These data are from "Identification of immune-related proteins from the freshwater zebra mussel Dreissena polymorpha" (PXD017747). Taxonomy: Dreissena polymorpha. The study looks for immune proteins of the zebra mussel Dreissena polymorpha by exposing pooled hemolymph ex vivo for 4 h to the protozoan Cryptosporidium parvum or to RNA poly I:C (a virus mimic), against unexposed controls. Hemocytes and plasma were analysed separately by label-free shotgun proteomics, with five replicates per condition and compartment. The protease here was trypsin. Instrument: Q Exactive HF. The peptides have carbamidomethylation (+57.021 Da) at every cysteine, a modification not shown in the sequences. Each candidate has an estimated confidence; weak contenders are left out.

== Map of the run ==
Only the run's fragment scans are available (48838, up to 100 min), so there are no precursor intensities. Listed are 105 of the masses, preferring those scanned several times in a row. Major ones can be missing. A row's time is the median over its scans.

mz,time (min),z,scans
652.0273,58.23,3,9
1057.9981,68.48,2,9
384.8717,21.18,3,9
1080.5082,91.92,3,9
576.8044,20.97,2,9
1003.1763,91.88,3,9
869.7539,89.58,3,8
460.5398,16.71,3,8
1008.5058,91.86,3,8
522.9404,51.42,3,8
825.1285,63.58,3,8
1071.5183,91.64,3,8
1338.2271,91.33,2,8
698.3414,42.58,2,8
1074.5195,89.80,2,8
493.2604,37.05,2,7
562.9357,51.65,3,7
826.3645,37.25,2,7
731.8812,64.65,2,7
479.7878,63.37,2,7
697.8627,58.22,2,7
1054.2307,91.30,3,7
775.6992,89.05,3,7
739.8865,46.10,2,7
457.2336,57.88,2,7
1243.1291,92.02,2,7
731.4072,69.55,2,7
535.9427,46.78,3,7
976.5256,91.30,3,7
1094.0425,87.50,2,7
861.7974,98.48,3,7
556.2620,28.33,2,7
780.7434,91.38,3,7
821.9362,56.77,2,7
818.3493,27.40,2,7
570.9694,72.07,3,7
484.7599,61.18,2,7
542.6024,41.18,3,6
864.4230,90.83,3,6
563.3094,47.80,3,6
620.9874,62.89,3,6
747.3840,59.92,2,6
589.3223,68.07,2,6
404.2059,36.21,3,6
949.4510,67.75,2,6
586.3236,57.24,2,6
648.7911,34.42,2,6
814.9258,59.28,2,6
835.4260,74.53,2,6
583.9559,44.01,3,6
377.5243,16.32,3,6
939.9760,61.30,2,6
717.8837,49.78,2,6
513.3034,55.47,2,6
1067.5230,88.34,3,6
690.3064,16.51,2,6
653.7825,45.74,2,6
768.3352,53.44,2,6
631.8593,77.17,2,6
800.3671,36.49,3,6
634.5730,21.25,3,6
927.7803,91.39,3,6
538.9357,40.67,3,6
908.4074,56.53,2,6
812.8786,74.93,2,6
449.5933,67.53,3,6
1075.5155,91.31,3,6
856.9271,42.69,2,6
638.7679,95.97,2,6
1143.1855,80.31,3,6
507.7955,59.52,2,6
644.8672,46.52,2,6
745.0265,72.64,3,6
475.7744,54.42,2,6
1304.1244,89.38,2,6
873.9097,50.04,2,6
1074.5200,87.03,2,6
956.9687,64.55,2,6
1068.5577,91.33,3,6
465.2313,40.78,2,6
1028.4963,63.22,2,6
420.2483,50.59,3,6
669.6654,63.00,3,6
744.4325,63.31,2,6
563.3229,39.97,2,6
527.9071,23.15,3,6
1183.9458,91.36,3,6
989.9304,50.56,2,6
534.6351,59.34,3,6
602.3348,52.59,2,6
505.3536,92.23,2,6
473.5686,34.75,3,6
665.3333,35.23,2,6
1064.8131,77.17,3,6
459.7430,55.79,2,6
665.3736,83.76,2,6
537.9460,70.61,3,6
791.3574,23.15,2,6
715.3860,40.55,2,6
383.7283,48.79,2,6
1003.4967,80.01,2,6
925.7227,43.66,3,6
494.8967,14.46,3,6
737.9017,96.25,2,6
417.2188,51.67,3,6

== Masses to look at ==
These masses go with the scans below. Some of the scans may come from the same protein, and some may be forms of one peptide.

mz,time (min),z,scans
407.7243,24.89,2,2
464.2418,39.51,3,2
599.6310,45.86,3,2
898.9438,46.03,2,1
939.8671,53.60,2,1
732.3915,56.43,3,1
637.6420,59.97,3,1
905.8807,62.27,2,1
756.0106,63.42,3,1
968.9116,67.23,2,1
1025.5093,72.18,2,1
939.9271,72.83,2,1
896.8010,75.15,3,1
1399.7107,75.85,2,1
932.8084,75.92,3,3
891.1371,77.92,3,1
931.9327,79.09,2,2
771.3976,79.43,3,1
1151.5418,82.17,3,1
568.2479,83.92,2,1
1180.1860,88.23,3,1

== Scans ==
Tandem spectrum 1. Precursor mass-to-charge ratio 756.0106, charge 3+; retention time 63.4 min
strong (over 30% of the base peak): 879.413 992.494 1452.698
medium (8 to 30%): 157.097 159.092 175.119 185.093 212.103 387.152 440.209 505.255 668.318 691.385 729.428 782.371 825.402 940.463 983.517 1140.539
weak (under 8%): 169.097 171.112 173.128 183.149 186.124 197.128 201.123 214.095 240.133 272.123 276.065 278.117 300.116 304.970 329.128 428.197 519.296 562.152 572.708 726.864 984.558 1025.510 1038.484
Call: CDDNGKWNNGILPNYGICR, probability 90%
Protein: C3/C5 convertase (DPMN_153623, A0A9D4J8F0)
Fragment annotation:
mz,ion
175.119,y1
505.255,y4
668.318,y5
879.413,y7
440.209,y7++
992.494,y8
276.065,b2
562.152,b5
572.708,b10-NH3++
171.112,internal-GI
186.124,internal-GK
212.103,internal-PN
159.092,imm(W)

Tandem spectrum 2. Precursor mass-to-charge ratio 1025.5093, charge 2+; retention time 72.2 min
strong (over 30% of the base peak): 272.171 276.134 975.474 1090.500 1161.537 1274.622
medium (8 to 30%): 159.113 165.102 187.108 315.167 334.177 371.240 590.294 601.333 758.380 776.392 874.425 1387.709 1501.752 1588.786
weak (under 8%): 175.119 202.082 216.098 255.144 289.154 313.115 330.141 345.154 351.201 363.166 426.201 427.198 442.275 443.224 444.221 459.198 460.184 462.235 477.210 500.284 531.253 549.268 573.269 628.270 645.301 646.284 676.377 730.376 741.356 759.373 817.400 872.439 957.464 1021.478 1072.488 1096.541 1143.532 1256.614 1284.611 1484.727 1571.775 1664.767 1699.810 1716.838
Call: SVFQSNLLADTGSETEVPR, probability 99%
Protein: Uncharacterized protein (DPMN_107573, A0A9D4QJZ5)
Fragment annotation:
mz,ion
175.119,y1
272.171,y2
371.240,y3
500.284,y4
601.333,y5
730.376,y6
817.400,y7
874.425,y8
975.474,y9
1090.500,y10
1161.537,y11
1274.622,y12
1387.709,y13
1501.752,y14
1588.786,y15
1716.838,y16
187.108,b2
334.177,b3
462.235,b4
549.268,b5
776.392,b7
255.144,y2-NH3
957.464,y9-H2O
1072.488,y10-H2O
1143.532,y11-H2O
1256.614,y12-H2O
1484.727,y14-NH3
1699.810,y16-NH3
444.221,b4-H2O
531.253,b5-H2O
645.301,b6-H2O
646.284,b6-NH3
758.380,b7-H2O
759.373,b7-NH3
159.113,a2
202.082,internal-SN
216.098,internal-QS
276.134,internal-FQ
315.167,internal-SNL
330.141,internal-QSN
345.154,internal-FQS-H2O
363.166,internal-FQS
443.224,internal-QSNL
477.210,internal-FQSN

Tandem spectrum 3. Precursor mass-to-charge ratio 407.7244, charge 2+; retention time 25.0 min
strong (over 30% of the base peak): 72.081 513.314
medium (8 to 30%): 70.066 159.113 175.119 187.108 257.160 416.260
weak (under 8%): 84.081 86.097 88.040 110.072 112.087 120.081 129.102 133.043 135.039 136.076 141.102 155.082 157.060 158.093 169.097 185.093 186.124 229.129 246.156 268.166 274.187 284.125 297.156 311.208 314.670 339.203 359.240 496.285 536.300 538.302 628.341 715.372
Call: VSDPGLAR, probability 99%
Protein: Uncharacterized protein (DPMN_045243, A0A9D4D5V9)
Fragment annotation:
mz,ion
175.119,y1
246.156,y2
359.240,y3
416.260,y4
513.314,y5
257.160,y5++
628.341,y6
314.670,y6++
715.372,y7
187.108,b2
158.093,y1-NH3
229.129,y2-NH3
496.285,y5-NH3
169.097,b2-H2O
284.125,b3-H2O
159.113,a2
155.082,internal-PG
268.166,internal-PGL
339.203,internal-PGLA
70.066,imm(P)
72.081,imm(V)
86.097,imm(L/I)
88.040,imm(D)
112.087,imm(R-NH3)

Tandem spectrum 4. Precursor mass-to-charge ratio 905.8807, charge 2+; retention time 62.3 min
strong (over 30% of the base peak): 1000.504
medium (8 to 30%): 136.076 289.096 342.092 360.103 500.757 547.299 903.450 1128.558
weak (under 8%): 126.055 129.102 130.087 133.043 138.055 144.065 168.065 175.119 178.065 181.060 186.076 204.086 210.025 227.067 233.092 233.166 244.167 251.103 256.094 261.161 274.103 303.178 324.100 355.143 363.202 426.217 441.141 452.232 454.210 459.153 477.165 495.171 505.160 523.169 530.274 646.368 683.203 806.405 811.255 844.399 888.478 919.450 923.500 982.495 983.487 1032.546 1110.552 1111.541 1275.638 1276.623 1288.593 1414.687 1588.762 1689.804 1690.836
Call: EDDYCQPPCVPFGAR, probability 99%
Protein: C3/C5 convertase (DPMN_153623, A0A9D4J8F0)
Fragment annotation:
mz,ion
175.119,y1
303.178,y3
547.299,y5
646.368,y6
806.405,y7
903.450,y8
452.232,y8++
1000.504,y9
500.757,y9++
1128.558,y10
1288.593,y11
360.103,b3
523.169,b4
683.203,b5
811.255,b6
530.274,y5-NH3
983.487,y9-NH3
1111.541,y10-NH3
227.067,b2-H2O
342.092,b3-H2O
505.160,b4-H2O
495.171,a4
289.096,internal-CQ
324.100,internal-YC
355.143,internal-PPC
454.210,internal-PPCV
133.043,imm(C(cam))
136.076,imm(Y)

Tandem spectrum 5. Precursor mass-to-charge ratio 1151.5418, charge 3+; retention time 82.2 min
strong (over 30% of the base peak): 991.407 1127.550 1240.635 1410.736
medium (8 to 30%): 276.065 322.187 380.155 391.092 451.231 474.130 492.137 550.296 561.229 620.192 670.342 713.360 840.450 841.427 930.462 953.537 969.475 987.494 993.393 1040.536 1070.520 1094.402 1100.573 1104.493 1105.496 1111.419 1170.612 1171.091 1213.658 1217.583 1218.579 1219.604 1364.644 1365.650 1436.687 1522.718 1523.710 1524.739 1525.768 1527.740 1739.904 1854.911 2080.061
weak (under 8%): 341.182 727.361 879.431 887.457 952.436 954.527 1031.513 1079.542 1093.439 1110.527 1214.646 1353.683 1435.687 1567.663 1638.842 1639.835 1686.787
Call: CDDTQYTNLPYPKDTIDGLLGTQQYVEFR isolated at M+2, probability 85% or CDDTQYTN[Deamidated]LPYPKDTIDGLLGTQQYVEFR isolated at M+1, probability 10%
Deamidation and a 13C precursor both add about 1 Da.
Protein: Uncharacterized protein (DPMN_045243, A0A9D4D5V9)
Fragment annotation, assuming the first:
mz,ion
322.187,y2
451.231,y3
550.296,y4
713.360,y5
841.427,y6
969.475,y7
1070.520,y8
1127.550,y9
1240.635,y10
1410.736,y12
1525.768,y13
1638.842,y14
1739.904,y15
1854.911,y16
2080.061,y18
1040.536,y18++
1170.612,y20++
276.065,b2
391.092,b3
492.137,b4
620.192,b5
1111.419,b9
952.436,y7-NH3
1110.527,y9-NH3
474.130,b4-H2O
1093.439,b9-H2O
1094.402,b9-NH3
341.182,internal-PKD
670.342,internal-PKDTID
1639.835,y14 isotope

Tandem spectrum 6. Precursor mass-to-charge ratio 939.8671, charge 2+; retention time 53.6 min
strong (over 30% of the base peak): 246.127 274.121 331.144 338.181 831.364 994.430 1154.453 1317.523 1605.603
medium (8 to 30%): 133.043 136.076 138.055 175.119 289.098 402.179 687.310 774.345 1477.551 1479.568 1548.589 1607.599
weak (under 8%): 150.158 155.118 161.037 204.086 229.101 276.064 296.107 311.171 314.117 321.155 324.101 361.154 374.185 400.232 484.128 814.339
Call: CLGACYCYGSGYEYR, probability 99%
Protein: Defensin (DPMN_141107, A0A9D4GBP8)
Fragment annotation:
mz,ion
175.119,y1
338.181,y2
687.310,y5
774.345,y6
831.364,y7
994.430,y8
1154.453,y9
1317.523,y10
1477.551,y11
1548.589,y12
1605.603,y13
274.121,b2
331.144,b3
402.179,b4
321.155,y2-NH3
814.339,y7-NH3
133.043,a1
246.127,a2
374.185,a4
289.098,internal-GAC
296.107,internal-CY-CO
324.101,internal-CY
484.128,internal-CYC
136.076,imm(Y)

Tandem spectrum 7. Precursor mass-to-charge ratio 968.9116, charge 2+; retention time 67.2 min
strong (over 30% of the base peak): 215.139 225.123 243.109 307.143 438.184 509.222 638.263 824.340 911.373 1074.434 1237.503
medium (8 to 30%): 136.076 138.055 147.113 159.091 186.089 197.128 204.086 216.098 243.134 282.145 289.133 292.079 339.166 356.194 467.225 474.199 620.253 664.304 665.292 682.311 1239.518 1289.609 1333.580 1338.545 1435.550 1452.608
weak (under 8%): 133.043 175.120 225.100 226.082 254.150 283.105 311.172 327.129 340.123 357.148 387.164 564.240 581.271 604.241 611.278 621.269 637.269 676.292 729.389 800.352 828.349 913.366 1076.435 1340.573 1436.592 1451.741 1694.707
Call: ELGGQNTYYSWEAMCK, probability 99%
Protein: Uncharacterized protein (DPMN_045243, A0A9D4D5V9)
Fragment annotation:
mz,ion
147.113,y1
307.143,y2
438.184,y3
509.222,y4
638.263,y5
824.340,y6
911.373,y7
1074.434,y8
1237.503,y9
1338.545,y10
1452.608,y11
1694.707,y14
243.134,b2
289.133,y2-H2O
620.253,y5-H2O
1435.550,y11-NH3
225.123,b2-H2O
282.145,b3-H2O
339.166,b4-H2O
467.225,b5-H2O
581.271,b6-H2O
682.311,b7-H2O
215.139,a2
186.089,internal-GQ
216.098,internal-NT
243.109,internal-QN
292.079,internal-MC
356.194,internal-LGGQ
357.148,internal-GGQN
387.164,internal-WEA
474.199,internal-SWEA
133.043,imm(C(cam))
136.076,imm(Y)
159.091,imm(W)

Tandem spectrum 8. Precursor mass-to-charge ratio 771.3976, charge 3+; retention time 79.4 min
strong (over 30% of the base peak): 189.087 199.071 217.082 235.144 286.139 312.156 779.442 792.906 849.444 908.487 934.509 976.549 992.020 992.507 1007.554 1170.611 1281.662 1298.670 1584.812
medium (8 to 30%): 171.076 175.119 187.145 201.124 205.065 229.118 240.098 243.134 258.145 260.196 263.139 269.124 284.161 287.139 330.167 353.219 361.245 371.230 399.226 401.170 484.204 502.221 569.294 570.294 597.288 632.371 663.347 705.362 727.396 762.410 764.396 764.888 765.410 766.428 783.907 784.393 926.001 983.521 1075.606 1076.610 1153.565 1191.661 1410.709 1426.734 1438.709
Call: DTIDGLLGTQQYVEFRDTLK, probability 99%
Protein: Uncharacterized protein (DPMN_045243, A0A9D4D5V9)
Fragment annotation:
mz,ion
260.196,y2
361.245,y3
632.371,y5
779.442,y6
908.487,y7
1007.554,y8
1170.611,y9
1298.670,y10
1426.734,y11
764.396,y12++
1584.812,y13
792.906,y13++
849.444,y14++
934.509,y16++
992.020,y17++
217.082,b2
330.167,b3
502.221,b5
762.410,y6-NH3
1281.662,y10-NH3
705.362,y11-NH3++
783.907,y13-H2O++
784.393,y13-NH3++
926.001,y16-NH3++
199.071,b2-H2O
312.156,b3-H2O
484.204,b5-H2O
597.288,b6-H2O
189.087,a2
201.124,internal-ID-CO
229.118,internal-ID
235.144,internal-YV-CO
263.139,internal-YV
286.139,internal-IDG
399.226,internal-IDGL

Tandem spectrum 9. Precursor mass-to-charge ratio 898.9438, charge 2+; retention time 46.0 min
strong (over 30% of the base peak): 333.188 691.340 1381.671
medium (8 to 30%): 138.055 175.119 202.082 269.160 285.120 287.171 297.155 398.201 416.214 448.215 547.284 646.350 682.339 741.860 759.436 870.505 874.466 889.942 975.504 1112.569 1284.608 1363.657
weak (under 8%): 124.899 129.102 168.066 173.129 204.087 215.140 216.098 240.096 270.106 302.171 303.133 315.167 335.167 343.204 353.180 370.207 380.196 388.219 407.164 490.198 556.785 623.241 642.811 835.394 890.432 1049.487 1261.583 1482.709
Call: GGSLTPGDHTDLVVDSAR, probability 99%
Protein: Uncharacterized protein (DPMN_107573, A0A9D4QJZ5)
Fragment annotation:
mz,ion
175.119,y1
333.188,y3
448.215,y4
547.284,y5
646.350,y6
759.436,y7
874.466,y8
975.504,y9
1112.569,y10
556.785,y10++
1284.608,y12
642.811,y12++
1381.671,y13
691.340,y13++
1482.709,y14
741.860,y14++
202.082,b3
315.167,b4
416.214,b5
1363.657,y13-H2O
682.339,y13-H2O++
297.155,b4-H2O
398.201,b5-H2O
287.171,a4
388.219,a5
889.942,prec-H2O++
890.432,prec-NH3++
215.140,internal-LT
270.106,internal-PGD
302.171,internal-SLT
407.164,internal-PGDH
623.241,internal-PGDHTD

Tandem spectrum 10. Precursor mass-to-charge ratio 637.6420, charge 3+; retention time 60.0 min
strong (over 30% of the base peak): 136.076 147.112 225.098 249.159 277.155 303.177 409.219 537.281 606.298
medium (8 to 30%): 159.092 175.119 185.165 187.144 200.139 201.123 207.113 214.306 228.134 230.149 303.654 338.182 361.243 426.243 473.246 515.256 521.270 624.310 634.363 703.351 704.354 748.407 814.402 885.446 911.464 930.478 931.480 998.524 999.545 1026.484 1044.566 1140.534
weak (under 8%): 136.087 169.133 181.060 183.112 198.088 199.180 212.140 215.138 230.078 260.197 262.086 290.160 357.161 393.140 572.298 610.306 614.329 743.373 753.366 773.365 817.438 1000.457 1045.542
Call: HSLAQSFNDYNLCTIK, probability 99%
Protein: Uncharacterized protein (DPMN_089306, A0A9D4KVQ6)
Fragment annotation:
mz,ion
147.112,y1
260.197,y2
361.243,y3
521.270,y4
634.363,y5
748.407,y6
911.464,y7
1026.484,y8
1140.534,y9
225.098,b2
338.182,b3
409.219,b4
537.281,b5
624.310,b6
1000.457,b9
606.298,b6-H2O
303.654,b6-H2O++
753.366,b7-H2O
183.112,internal-SL-H2O
187.144,internal-TI-CO
200.139,internal-NL-CO
201.123,internal-SL
215.138,internal-TI
228.134,internal-NL
230.078,internal-ND
262.086,internal-CT
393.140,internal-NDY
136.076,imm(Y)
Likely co-fragmented peptide: YLIAAEVPDAGR, charge 2, m/z 637.84; its peaks: y1 175.119, b2 277.155, y3 303.177, y5 515.256, y6 614.329, y7 743.373, y8 814.402, y9 885.446, y10 998.524

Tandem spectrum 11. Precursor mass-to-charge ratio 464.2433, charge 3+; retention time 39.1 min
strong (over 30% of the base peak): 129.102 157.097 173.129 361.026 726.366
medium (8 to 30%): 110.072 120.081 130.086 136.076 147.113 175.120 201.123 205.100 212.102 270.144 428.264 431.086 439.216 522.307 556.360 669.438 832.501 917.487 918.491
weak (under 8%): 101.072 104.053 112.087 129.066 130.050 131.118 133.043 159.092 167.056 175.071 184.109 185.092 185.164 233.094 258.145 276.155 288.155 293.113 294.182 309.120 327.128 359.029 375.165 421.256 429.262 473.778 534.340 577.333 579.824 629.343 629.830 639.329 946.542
Call: TMDPNYIKPVGR, probability 99%
Protein: Beta-galactosidase (DPMN_117301, A0A9D4KPL6)
Fragment annotation:
mz,ion
175.120,y1
428.264,y4
556.360,y5
669.438,y6
832.501,y7
946.542,y8
473.778,y8++
522.307,y9++
579.824,y10++
233.094,b2
205.100,a2
104.053,imm(M)
112.087,imm(R-NH3)
136.076,imm(Y)

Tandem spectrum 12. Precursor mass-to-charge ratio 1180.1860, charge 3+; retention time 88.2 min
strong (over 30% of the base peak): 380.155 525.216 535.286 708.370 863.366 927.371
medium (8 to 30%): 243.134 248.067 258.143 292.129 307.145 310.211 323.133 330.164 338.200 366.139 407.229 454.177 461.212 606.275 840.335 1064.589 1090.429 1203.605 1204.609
Call: VTGSCLDFIDEFAKELGGQN[Deamidated]TYYSWEAM[Oxidation]CK isolated at M+2, probability 35% or VTGSCLDFIDEFAKELGGQNTYYSWEAM[Oxidation]CK isolated at M+3, probability 10% or VTGSCLDFIDEFAKELGGQ[Deamidated]NTYYSWEAM[Oxidation]CK isolated at M+2, probability 10%
Deamidation and a 13C precursor both add about 1 Da.
Protein: Uncharacterized protein (DPMN_045243, A0A9D4D5V9), if the peptide is right
Fragment annotation, assuming the first:
mz,ion
307.145,y2
454.177,y3
525.216,y4
840.335,y6
927.371,y7
1090.429,y8
258.143,b3
863.366,y7-CH4SO

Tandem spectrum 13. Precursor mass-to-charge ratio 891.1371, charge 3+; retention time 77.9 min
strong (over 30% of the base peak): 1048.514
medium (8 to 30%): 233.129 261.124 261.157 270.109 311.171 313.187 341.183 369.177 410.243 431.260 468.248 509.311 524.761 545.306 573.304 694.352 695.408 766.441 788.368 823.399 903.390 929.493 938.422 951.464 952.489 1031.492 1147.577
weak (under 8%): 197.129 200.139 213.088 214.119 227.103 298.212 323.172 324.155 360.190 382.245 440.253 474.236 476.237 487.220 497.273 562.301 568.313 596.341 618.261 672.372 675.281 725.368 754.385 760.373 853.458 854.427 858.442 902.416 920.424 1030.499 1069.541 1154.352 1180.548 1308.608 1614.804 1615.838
Call: YPVNVVWAKPDGVVVPPEYMGLNK, probability 99%
Protein: Uncharacterized protein (DPMN_045243, A0A9D4D5V9)
Fragment annotation:
mz,ion
261.157,y2
431.260,y4
562.301,y5
725.368,y6
951.464,y8
476.237,y8++
1048.514,y9
524.761,y9++
1147.577,y10
1614.804,y15
261.124,b2
360.190,b3
474.236,b4
573.304,b5
672.372,b6
858.442,b7
929.493,b8
1030.499,y9-H2O
1031.492,y9-NH3
233.129,a2
545.306,a5
197.129,internal-PV
200.139,internal-AK
213.088,internal-PD
214.119,internal-VN
227.103,internal-PE
270.109,internal-PDG
298.212,internal-VVV
311.171,internal-PVN
313.187,internal-VNV
324.155,internal-PPE
341.183,internal-KPD
369.177,internal-PDGV
410.243,internal-PVNV
468.248,internal-PDGVV
487.220,internal-PPEY
509.311,internal-PVNVV
618.261,internal-PPEYM
675.281,internal-PPEYMG

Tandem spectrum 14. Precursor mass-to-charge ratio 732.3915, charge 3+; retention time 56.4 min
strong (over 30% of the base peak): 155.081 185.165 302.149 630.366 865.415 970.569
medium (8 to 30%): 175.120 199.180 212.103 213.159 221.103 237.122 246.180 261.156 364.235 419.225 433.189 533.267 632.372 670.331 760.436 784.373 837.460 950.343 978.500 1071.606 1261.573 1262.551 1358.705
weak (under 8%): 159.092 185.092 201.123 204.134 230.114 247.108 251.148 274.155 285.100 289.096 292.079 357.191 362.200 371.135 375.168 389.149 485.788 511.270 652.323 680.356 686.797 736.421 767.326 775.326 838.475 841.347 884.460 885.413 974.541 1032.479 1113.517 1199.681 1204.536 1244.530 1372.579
Call: IIHM[Oxidation]VLNPSAEHTFTLEVK, probability 90%
Protein: Uncharacterized protein (DPMN_107573, A0A9D4QJZ5)
Fragment annotation:
mz,ion
246.180,y2
736.421,y6
974.541,y8
364.235,b3
511.270,b4
837.460,b7
1358.705,b12
199.180,a2
Likely co-fragmented peptide: VIPGFMCQGGDFTNHNGTGGK, charge 3, m/z 732.00; its peaks: y2 204.134, b2 213.159, y3 261.156, y4 362.200, y5 419.225, y6 533.267, y7 670.331, y8 784.373, y9 885.413, y10 1032.479, y12 1204.536

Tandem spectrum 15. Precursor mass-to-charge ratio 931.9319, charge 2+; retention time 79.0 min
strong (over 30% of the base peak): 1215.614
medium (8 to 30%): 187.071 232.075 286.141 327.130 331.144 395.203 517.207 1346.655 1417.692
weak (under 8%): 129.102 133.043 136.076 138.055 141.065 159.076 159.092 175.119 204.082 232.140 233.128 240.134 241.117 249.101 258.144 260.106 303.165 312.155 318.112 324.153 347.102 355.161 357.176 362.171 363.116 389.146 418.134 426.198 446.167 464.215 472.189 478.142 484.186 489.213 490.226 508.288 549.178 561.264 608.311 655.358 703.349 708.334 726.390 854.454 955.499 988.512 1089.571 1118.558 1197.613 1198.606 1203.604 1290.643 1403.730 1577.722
Call: DAVCAMPYTQAFIYGR, probability 99%
Protein: Uncharacterized protein (DPMN_045243, A0A9D4D5V9)
Fragment annotation:
mz,ion
175.119,y1
232.140,y2
395.203,y3
508.288,y4
655.358,y5
726.390,y6
854.454,y7
955.499,y8
1118.558,y9
1215.614,y10
608.311,y10++
1346.655,y11
1417.692,y12
1577.722,y13
187.071,b2
286.141,b3
446.167,b4
517.207,b5
1197.613,y10-H2O
159.076,a2
258.144,a3
489.213,a5
204.082,internal-CA-CO
232.075,internal-CA
260.106,internal-VC
331.144,internal-AVC
362.171,internal-PYT
363.116,internal-CAM
464.215,internal-YTQA
490.226,internal-PYTQ
561.264,internal-PYTQA
708.334,internal-PYTQAF
133.043,imm(C(cam))
136.076,imm(Y)

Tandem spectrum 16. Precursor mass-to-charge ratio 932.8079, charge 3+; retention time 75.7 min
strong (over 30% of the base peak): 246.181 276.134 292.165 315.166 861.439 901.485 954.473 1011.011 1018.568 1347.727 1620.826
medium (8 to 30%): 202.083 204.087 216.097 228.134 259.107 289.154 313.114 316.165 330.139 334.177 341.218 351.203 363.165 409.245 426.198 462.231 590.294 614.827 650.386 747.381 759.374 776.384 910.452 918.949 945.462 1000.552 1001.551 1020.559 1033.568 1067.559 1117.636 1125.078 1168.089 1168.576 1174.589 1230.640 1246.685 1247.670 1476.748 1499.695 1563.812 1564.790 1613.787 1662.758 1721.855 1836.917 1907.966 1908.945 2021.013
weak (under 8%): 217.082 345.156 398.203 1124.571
Against scan 2, this peptide measures about 746.40 Da heavier. Recurring here: scan 2's b3, b4 and b7. Moved by the same mass: scan 2's y2 to 1018.568 (y8 here), y3 to 1117.636 (y9 here), y4 to 1246.685 (y10 here), y5 to 1347.727 (y11 here), y6 to 1476.748 (y12 here).
Call: SVFQSNLLADTGSETEVPRDLQYKV, probability 99%
Protein: Uncharacterized protein (DPMN_107573, A0A9D4QJZ5)
Fragment annotation:
mz,ion
246.181,y2
409.245,y3
650.386,y5
1018.568,y8
1117.636,y9
1246.685,y10
1347.727,y11
1476.748,y12
1563.812,y13
1620.826,y14
1721.855,y15
861.439,y15++
1836.917,y16
918.949,y16++
1907.966,y17
954.473,y17++
2021.013,y18
1011.011,y18++
1067.559,y19++
1124.571,y20++
1168.089,y21++
334.177,b3
462.231,b4
776.384,b7
1000.552,y8-H2O
1001.551,y8-NH3
614.827,y10-H2O++
910.452,y16-NH3++
945.462,y17-H2O++
316.165,b3-H2O
759.374,b7-NH3
1662.758,b16-NH3
202.083,internal-SN
216.097,internal-QS
217.082,internal-DT
228.134,internal-NL
276.134,internal-FQ
292.165,internal-YK
315.166,internal-SNL
330.139,internal-QSN
341.218,internal-NLL
345.156,internal-FQS-H2O
363.165,internal-FQS
1125.078,y20++ isotope

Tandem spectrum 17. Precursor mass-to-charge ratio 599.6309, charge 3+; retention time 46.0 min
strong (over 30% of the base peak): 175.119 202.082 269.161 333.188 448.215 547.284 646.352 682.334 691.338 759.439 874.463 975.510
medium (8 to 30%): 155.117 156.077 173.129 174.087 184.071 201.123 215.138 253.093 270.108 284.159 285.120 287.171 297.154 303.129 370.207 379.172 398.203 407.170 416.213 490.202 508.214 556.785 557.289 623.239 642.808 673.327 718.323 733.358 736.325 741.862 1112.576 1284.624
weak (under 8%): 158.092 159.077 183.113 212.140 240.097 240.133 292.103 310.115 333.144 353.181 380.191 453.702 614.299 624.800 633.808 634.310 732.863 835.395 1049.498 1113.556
The same neutral mass as scan 9, in a different charge state and at about the same time. Recurring here: that scan's y8, y9, y10, y10++, y12, y12++, y13++ and y14++.
Call: GGSLTPGDHTDLVVDSAR, probability 99%
Protein: Uncharacterized protein (DPMN_107573, A0A9D4QJZ5)
Fragment annotation:
mz,ion
175.119,y1
333.188,y3
448.215,y4
547.284,y5
646.352,y6
759.439,y7
874.463,y8
975.510,y9
1112.576,y10
556.785,y10++
614.299,y11++
1284.624,y12
642.808,y12++
691.338,y13++
741.862,y14++
202.082,b3
416.213,b5
158.092,y1-NH3
633.808,y12-H2O++
682.334,y13-H2O++
184.071,b3-H2O
297.154,b4-H2O
398.203,b5-H2O
174.087,a3
159.077,internal-SA
173.129,internal-SL-CO
183.113,internal-SL-H2O
201.123,internal-SL
215.138,internal-LT
253.093,internal-DH
270.108,internal-PGD
310.115,internal-GDH
407.170,internal-PGDH
508.214,internal-PGDHT
623.239,internal-PGDHTD
557.289,y10++ isotope
634.310,y12-H2O++ isotope

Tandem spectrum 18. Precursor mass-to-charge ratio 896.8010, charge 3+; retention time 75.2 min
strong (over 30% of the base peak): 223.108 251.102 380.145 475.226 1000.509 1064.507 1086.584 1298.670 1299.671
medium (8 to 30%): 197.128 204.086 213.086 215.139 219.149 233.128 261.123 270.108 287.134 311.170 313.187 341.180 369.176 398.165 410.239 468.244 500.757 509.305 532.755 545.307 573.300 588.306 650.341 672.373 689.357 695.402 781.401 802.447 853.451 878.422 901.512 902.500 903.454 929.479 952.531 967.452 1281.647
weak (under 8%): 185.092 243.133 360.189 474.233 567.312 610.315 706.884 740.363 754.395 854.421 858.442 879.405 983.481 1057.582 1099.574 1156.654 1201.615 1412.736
Call: YPVNVVWAKPDGVVVPPEYM[Oxidation]GLNK isolated at M+1, probability 90%
Protein: Uncharacterized protein (DPMN_045243, A0A9D4D5V9)
Fragment annotation:
mz,ion
967.452,y8
1064.507,y9
532.755,y9++
261.123,b2
360.189,b3
474.233,b4
573.300,b5
672.373,b6
858.442,b7
929.479,b8
1057.582,b9
903.454,y8-CH4SO
475.226,y8-H2O++
1000.509,y9-CH4SO
500.757,y9-CH4SO++
1099.574,y10-CH4SO
754.395,b14-NH3++
233.128,a2
545.307,a5

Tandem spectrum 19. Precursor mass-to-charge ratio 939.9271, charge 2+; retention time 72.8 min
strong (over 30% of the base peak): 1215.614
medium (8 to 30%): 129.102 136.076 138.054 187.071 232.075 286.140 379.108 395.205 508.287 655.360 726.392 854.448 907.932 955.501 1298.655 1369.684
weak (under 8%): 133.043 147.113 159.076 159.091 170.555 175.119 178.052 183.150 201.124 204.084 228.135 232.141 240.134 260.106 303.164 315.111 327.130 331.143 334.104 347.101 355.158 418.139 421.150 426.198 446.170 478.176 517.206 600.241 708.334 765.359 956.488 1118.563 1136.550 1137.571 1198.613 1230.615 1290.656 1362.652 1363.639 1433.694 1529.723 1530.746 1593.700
Against scan 15, this peptide measures about 15.99 Da heavier. Recurring here: scan 15's y3, y4, y5, y6, y7, y8, y9 and y10. Moved by the same mass: scan 15's y11 to 1362.652, y12 to 1433.694.
Call: DAVCAM[Oxidation]PYTQAFIYGR, probability 99%
Protein: Uncharacterized protein (DPMN_045243, A0A9D4D5V9)
Fragment annotation:
mz,ion
175.119,y1
232.141,y2
395.205,y3
508.287,y4
655.360,y5
726.392,y6
854.448,y7
955.501,y8
1118.563,y9
1215.614,y10
1362.652,y11
1433.694,y12
187.071,b2
286.140,b3
446.170,b4
517.206,b5
1298.655,y11-CH4SO
1369.684,y12-CH4SO
1529.723,y13-CH4SO
600.241,b6-CH4SO
159.076,a2
907.932,prec-CH4SO++
232.075,internal-CA
260.106,internal-VC
331.143,internal-AVC
379.108,internal-CAM[Oxidation]
478.176,internal-VCAM[Oxidation]
708.334,internal-PYTQAF
133.043,imm(C(cam))
136.076,imm(Y)

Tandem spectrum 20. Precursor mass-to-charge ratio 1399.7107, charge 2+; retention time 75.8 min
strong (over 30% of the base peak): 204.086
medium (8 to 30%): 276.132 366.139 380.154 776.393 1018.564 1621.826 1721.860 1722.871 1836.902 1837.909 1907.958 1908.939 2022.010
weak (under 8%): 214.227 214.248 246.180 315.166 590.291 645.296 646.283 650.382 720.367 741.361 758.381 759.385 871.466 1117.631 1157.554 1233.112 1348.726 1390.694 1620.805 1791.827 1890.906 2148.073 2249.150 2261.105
Call: SVFQSNLLADTGSETEVPRDLQYKV isolated at M+2, probability 90%
Protein: Uncharacterized protein (DPMN_107573, A0A9D4QJZ5)
Fragment annotation:
mz,ion
246.180,y2
650.382,y5
1018.564,y8
1117.631,y9
1620.805,y14
1721.860,y15
1836.902,y16
1907.958,y17
776.393,b7
1890.906,y17-NH3
645.296,b6-H2O
646.283,b6-NH3
758.381,b7-H2O
871.466,b8-H2O
315.166,internal-SNL
759.385,b7-H2O isotope
1722.871,y15 isotope
1837.909,y16 isotope

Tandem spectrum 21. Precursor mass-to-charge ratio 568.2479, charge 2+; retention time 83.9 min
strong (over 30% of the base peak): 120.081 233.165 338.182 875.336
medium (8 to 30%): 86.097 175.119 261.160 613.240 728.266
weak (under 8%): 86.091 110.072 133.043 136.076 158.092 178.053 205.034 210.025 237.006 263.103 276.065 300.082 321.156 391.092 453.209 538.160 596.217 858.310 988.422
Call: FLFDCDYR, probability 99%
Protein: Defensin (DPMN_141107, A0A9D4GBP8)
Fragment annotation:
mz,ion
175.119,y1
338.182,y2
453.209,y3
613.240,y4
728.266,y5
875.336,y6
988.422,y7
261.160,b2
158.092,y1-NH3
321.156,y2-NH3
596.217,y4-NH3
858.310,y6-NH3
233.165,a2
263.103,internal-FD
276.065,internal-DC
391.092,internal-DCD
538.160,internal-FDCD
86.097,imm(L/I)
120.081,imm(F)
133.043,imm(C(cam))
136.076,imm(Y)

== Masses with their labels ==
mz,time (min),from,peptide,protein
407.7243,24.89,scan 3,VSDPGLAR,Uncharacterized protein (A0A9D4D5V9)
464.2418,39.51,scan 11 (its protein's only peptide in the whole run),TMDPNYIKPVGR,Beta-galactosidase (A0A9D4KPL6) (rests on one peptide)
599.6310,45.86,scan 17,GGSLTPGDHTDLVVDSAR,Uncharacterized protein (A0A9D4QJZ5)
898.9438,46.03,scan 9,GGSLTPGDHTDLVVDSAR,Uncharacterized protein (A0A9D4QJZ5)
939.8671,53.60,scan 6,CLGACYCYGSGYEYR,Defensin (A0A9D4GBP8)
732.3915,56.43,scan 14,IIHM[Oxidation]VLNPSAEHTFTLEVK,Uncharacterized protein (A0A9D4QJZ5)
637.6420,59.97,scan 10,HSLAQSFNDYNLCTIK,Uncharacterized protein (A0A9D4KVQ6)
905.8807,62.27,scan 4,EDDYCQPPCVPFGAR,C3/C5 convertase (A0A9D4J8F0)
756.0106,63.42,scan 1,CDDNGKWNNGILPNYGICR,C3/C5 convertase (A0A9D4J8F0)
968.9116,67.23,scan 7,ELGGQNTYYSWEAMCK,Uncharacterized protein (A0A9D4D5V9)
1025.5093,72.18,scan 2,SVFQSNLLADTGSETEVPR,Uncharacterized protein (A0A9D4QJZ5)
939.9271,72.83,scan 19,DAVCAM[Oxidation]PYTQAFIYGR,Uncharacterized protein (A0A9D4D5V9)
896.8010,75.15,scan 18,YPVNVVWAKPDGVVVPPEYM[Oxidation]GLNK isolated at M+1,Uncharacterized protein (A0A9D4D5V9)
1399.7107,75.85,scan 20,SVFQSNLLADTGSETEVPRDLQYKV isolated at M+2,Uncharacterized protein (A0A9D4QJZ5)
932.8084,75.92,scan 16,SVFQSNLLADTGSETEVPRDLQYKV,Uncharacterized protein (A0A9D4QJZ5)
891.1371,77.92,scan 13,YPVNVVWAKPDGVVVPPEYMGLNK,Uncharacterized protein (A0A9D4D5V9)
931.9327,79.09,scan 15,DAVCAMPYTQAFIYGR,Uncharacterized protein (A0A9D4D5V9)
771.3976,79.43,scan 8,DTIDGLLGTQQYVEFRDTLK,Uncharacterized protein (A0A9D4D5V9)
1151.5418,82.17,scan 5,CDDTQYTNLPYPKDTIDGLLGTQQYVEFR isolated at M+2,Uncharacterized protein (A0A9D4D5V9)
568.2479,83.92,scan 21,FLFDCDYR,Defensin (A0A9D4GBP8)
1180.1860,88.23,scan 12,VTGSCLDFIDEFAKELGGQN[Deamidated]TYYSWEAM[Oxidation]CK isolated at M+2 (only a guess),"Uncharacterized protein (A0A9D4D5V9), if the peptide is right"

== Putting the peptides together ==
- Scans 1 and 4: 2 peptides of C3/C5 convertase (DPMN_153623, A0A9D4J8F0). These scans cover residues 201-219 and 344-358 of its 933 residues.
- Scans 2, 9, 14, 16, 17 and 20: 4 peptides of Uncharacterized protein (DPMN_107573, A0A9D4QJZ5). These scans cover residues 68-85, 161-179 and 261-285 of its 301 residues.
- Scans 3, 5, 7, 8, 13, 15, 18 and 19: 6 peptides of Uncharacterized protein (DPMN_045243, A0A9D4D5V9). These scans cover residues 30-45, 54-86, 101-116, 120-143 and 171-178 of its 250 residues. Scan 12 may belong here too.
- Scans 6 and 21: 2 peptides of Defensin (DPMN_141107, A0A9D4GBP8). These scans cover residues 30-37 and 50-64 of its 70 residues.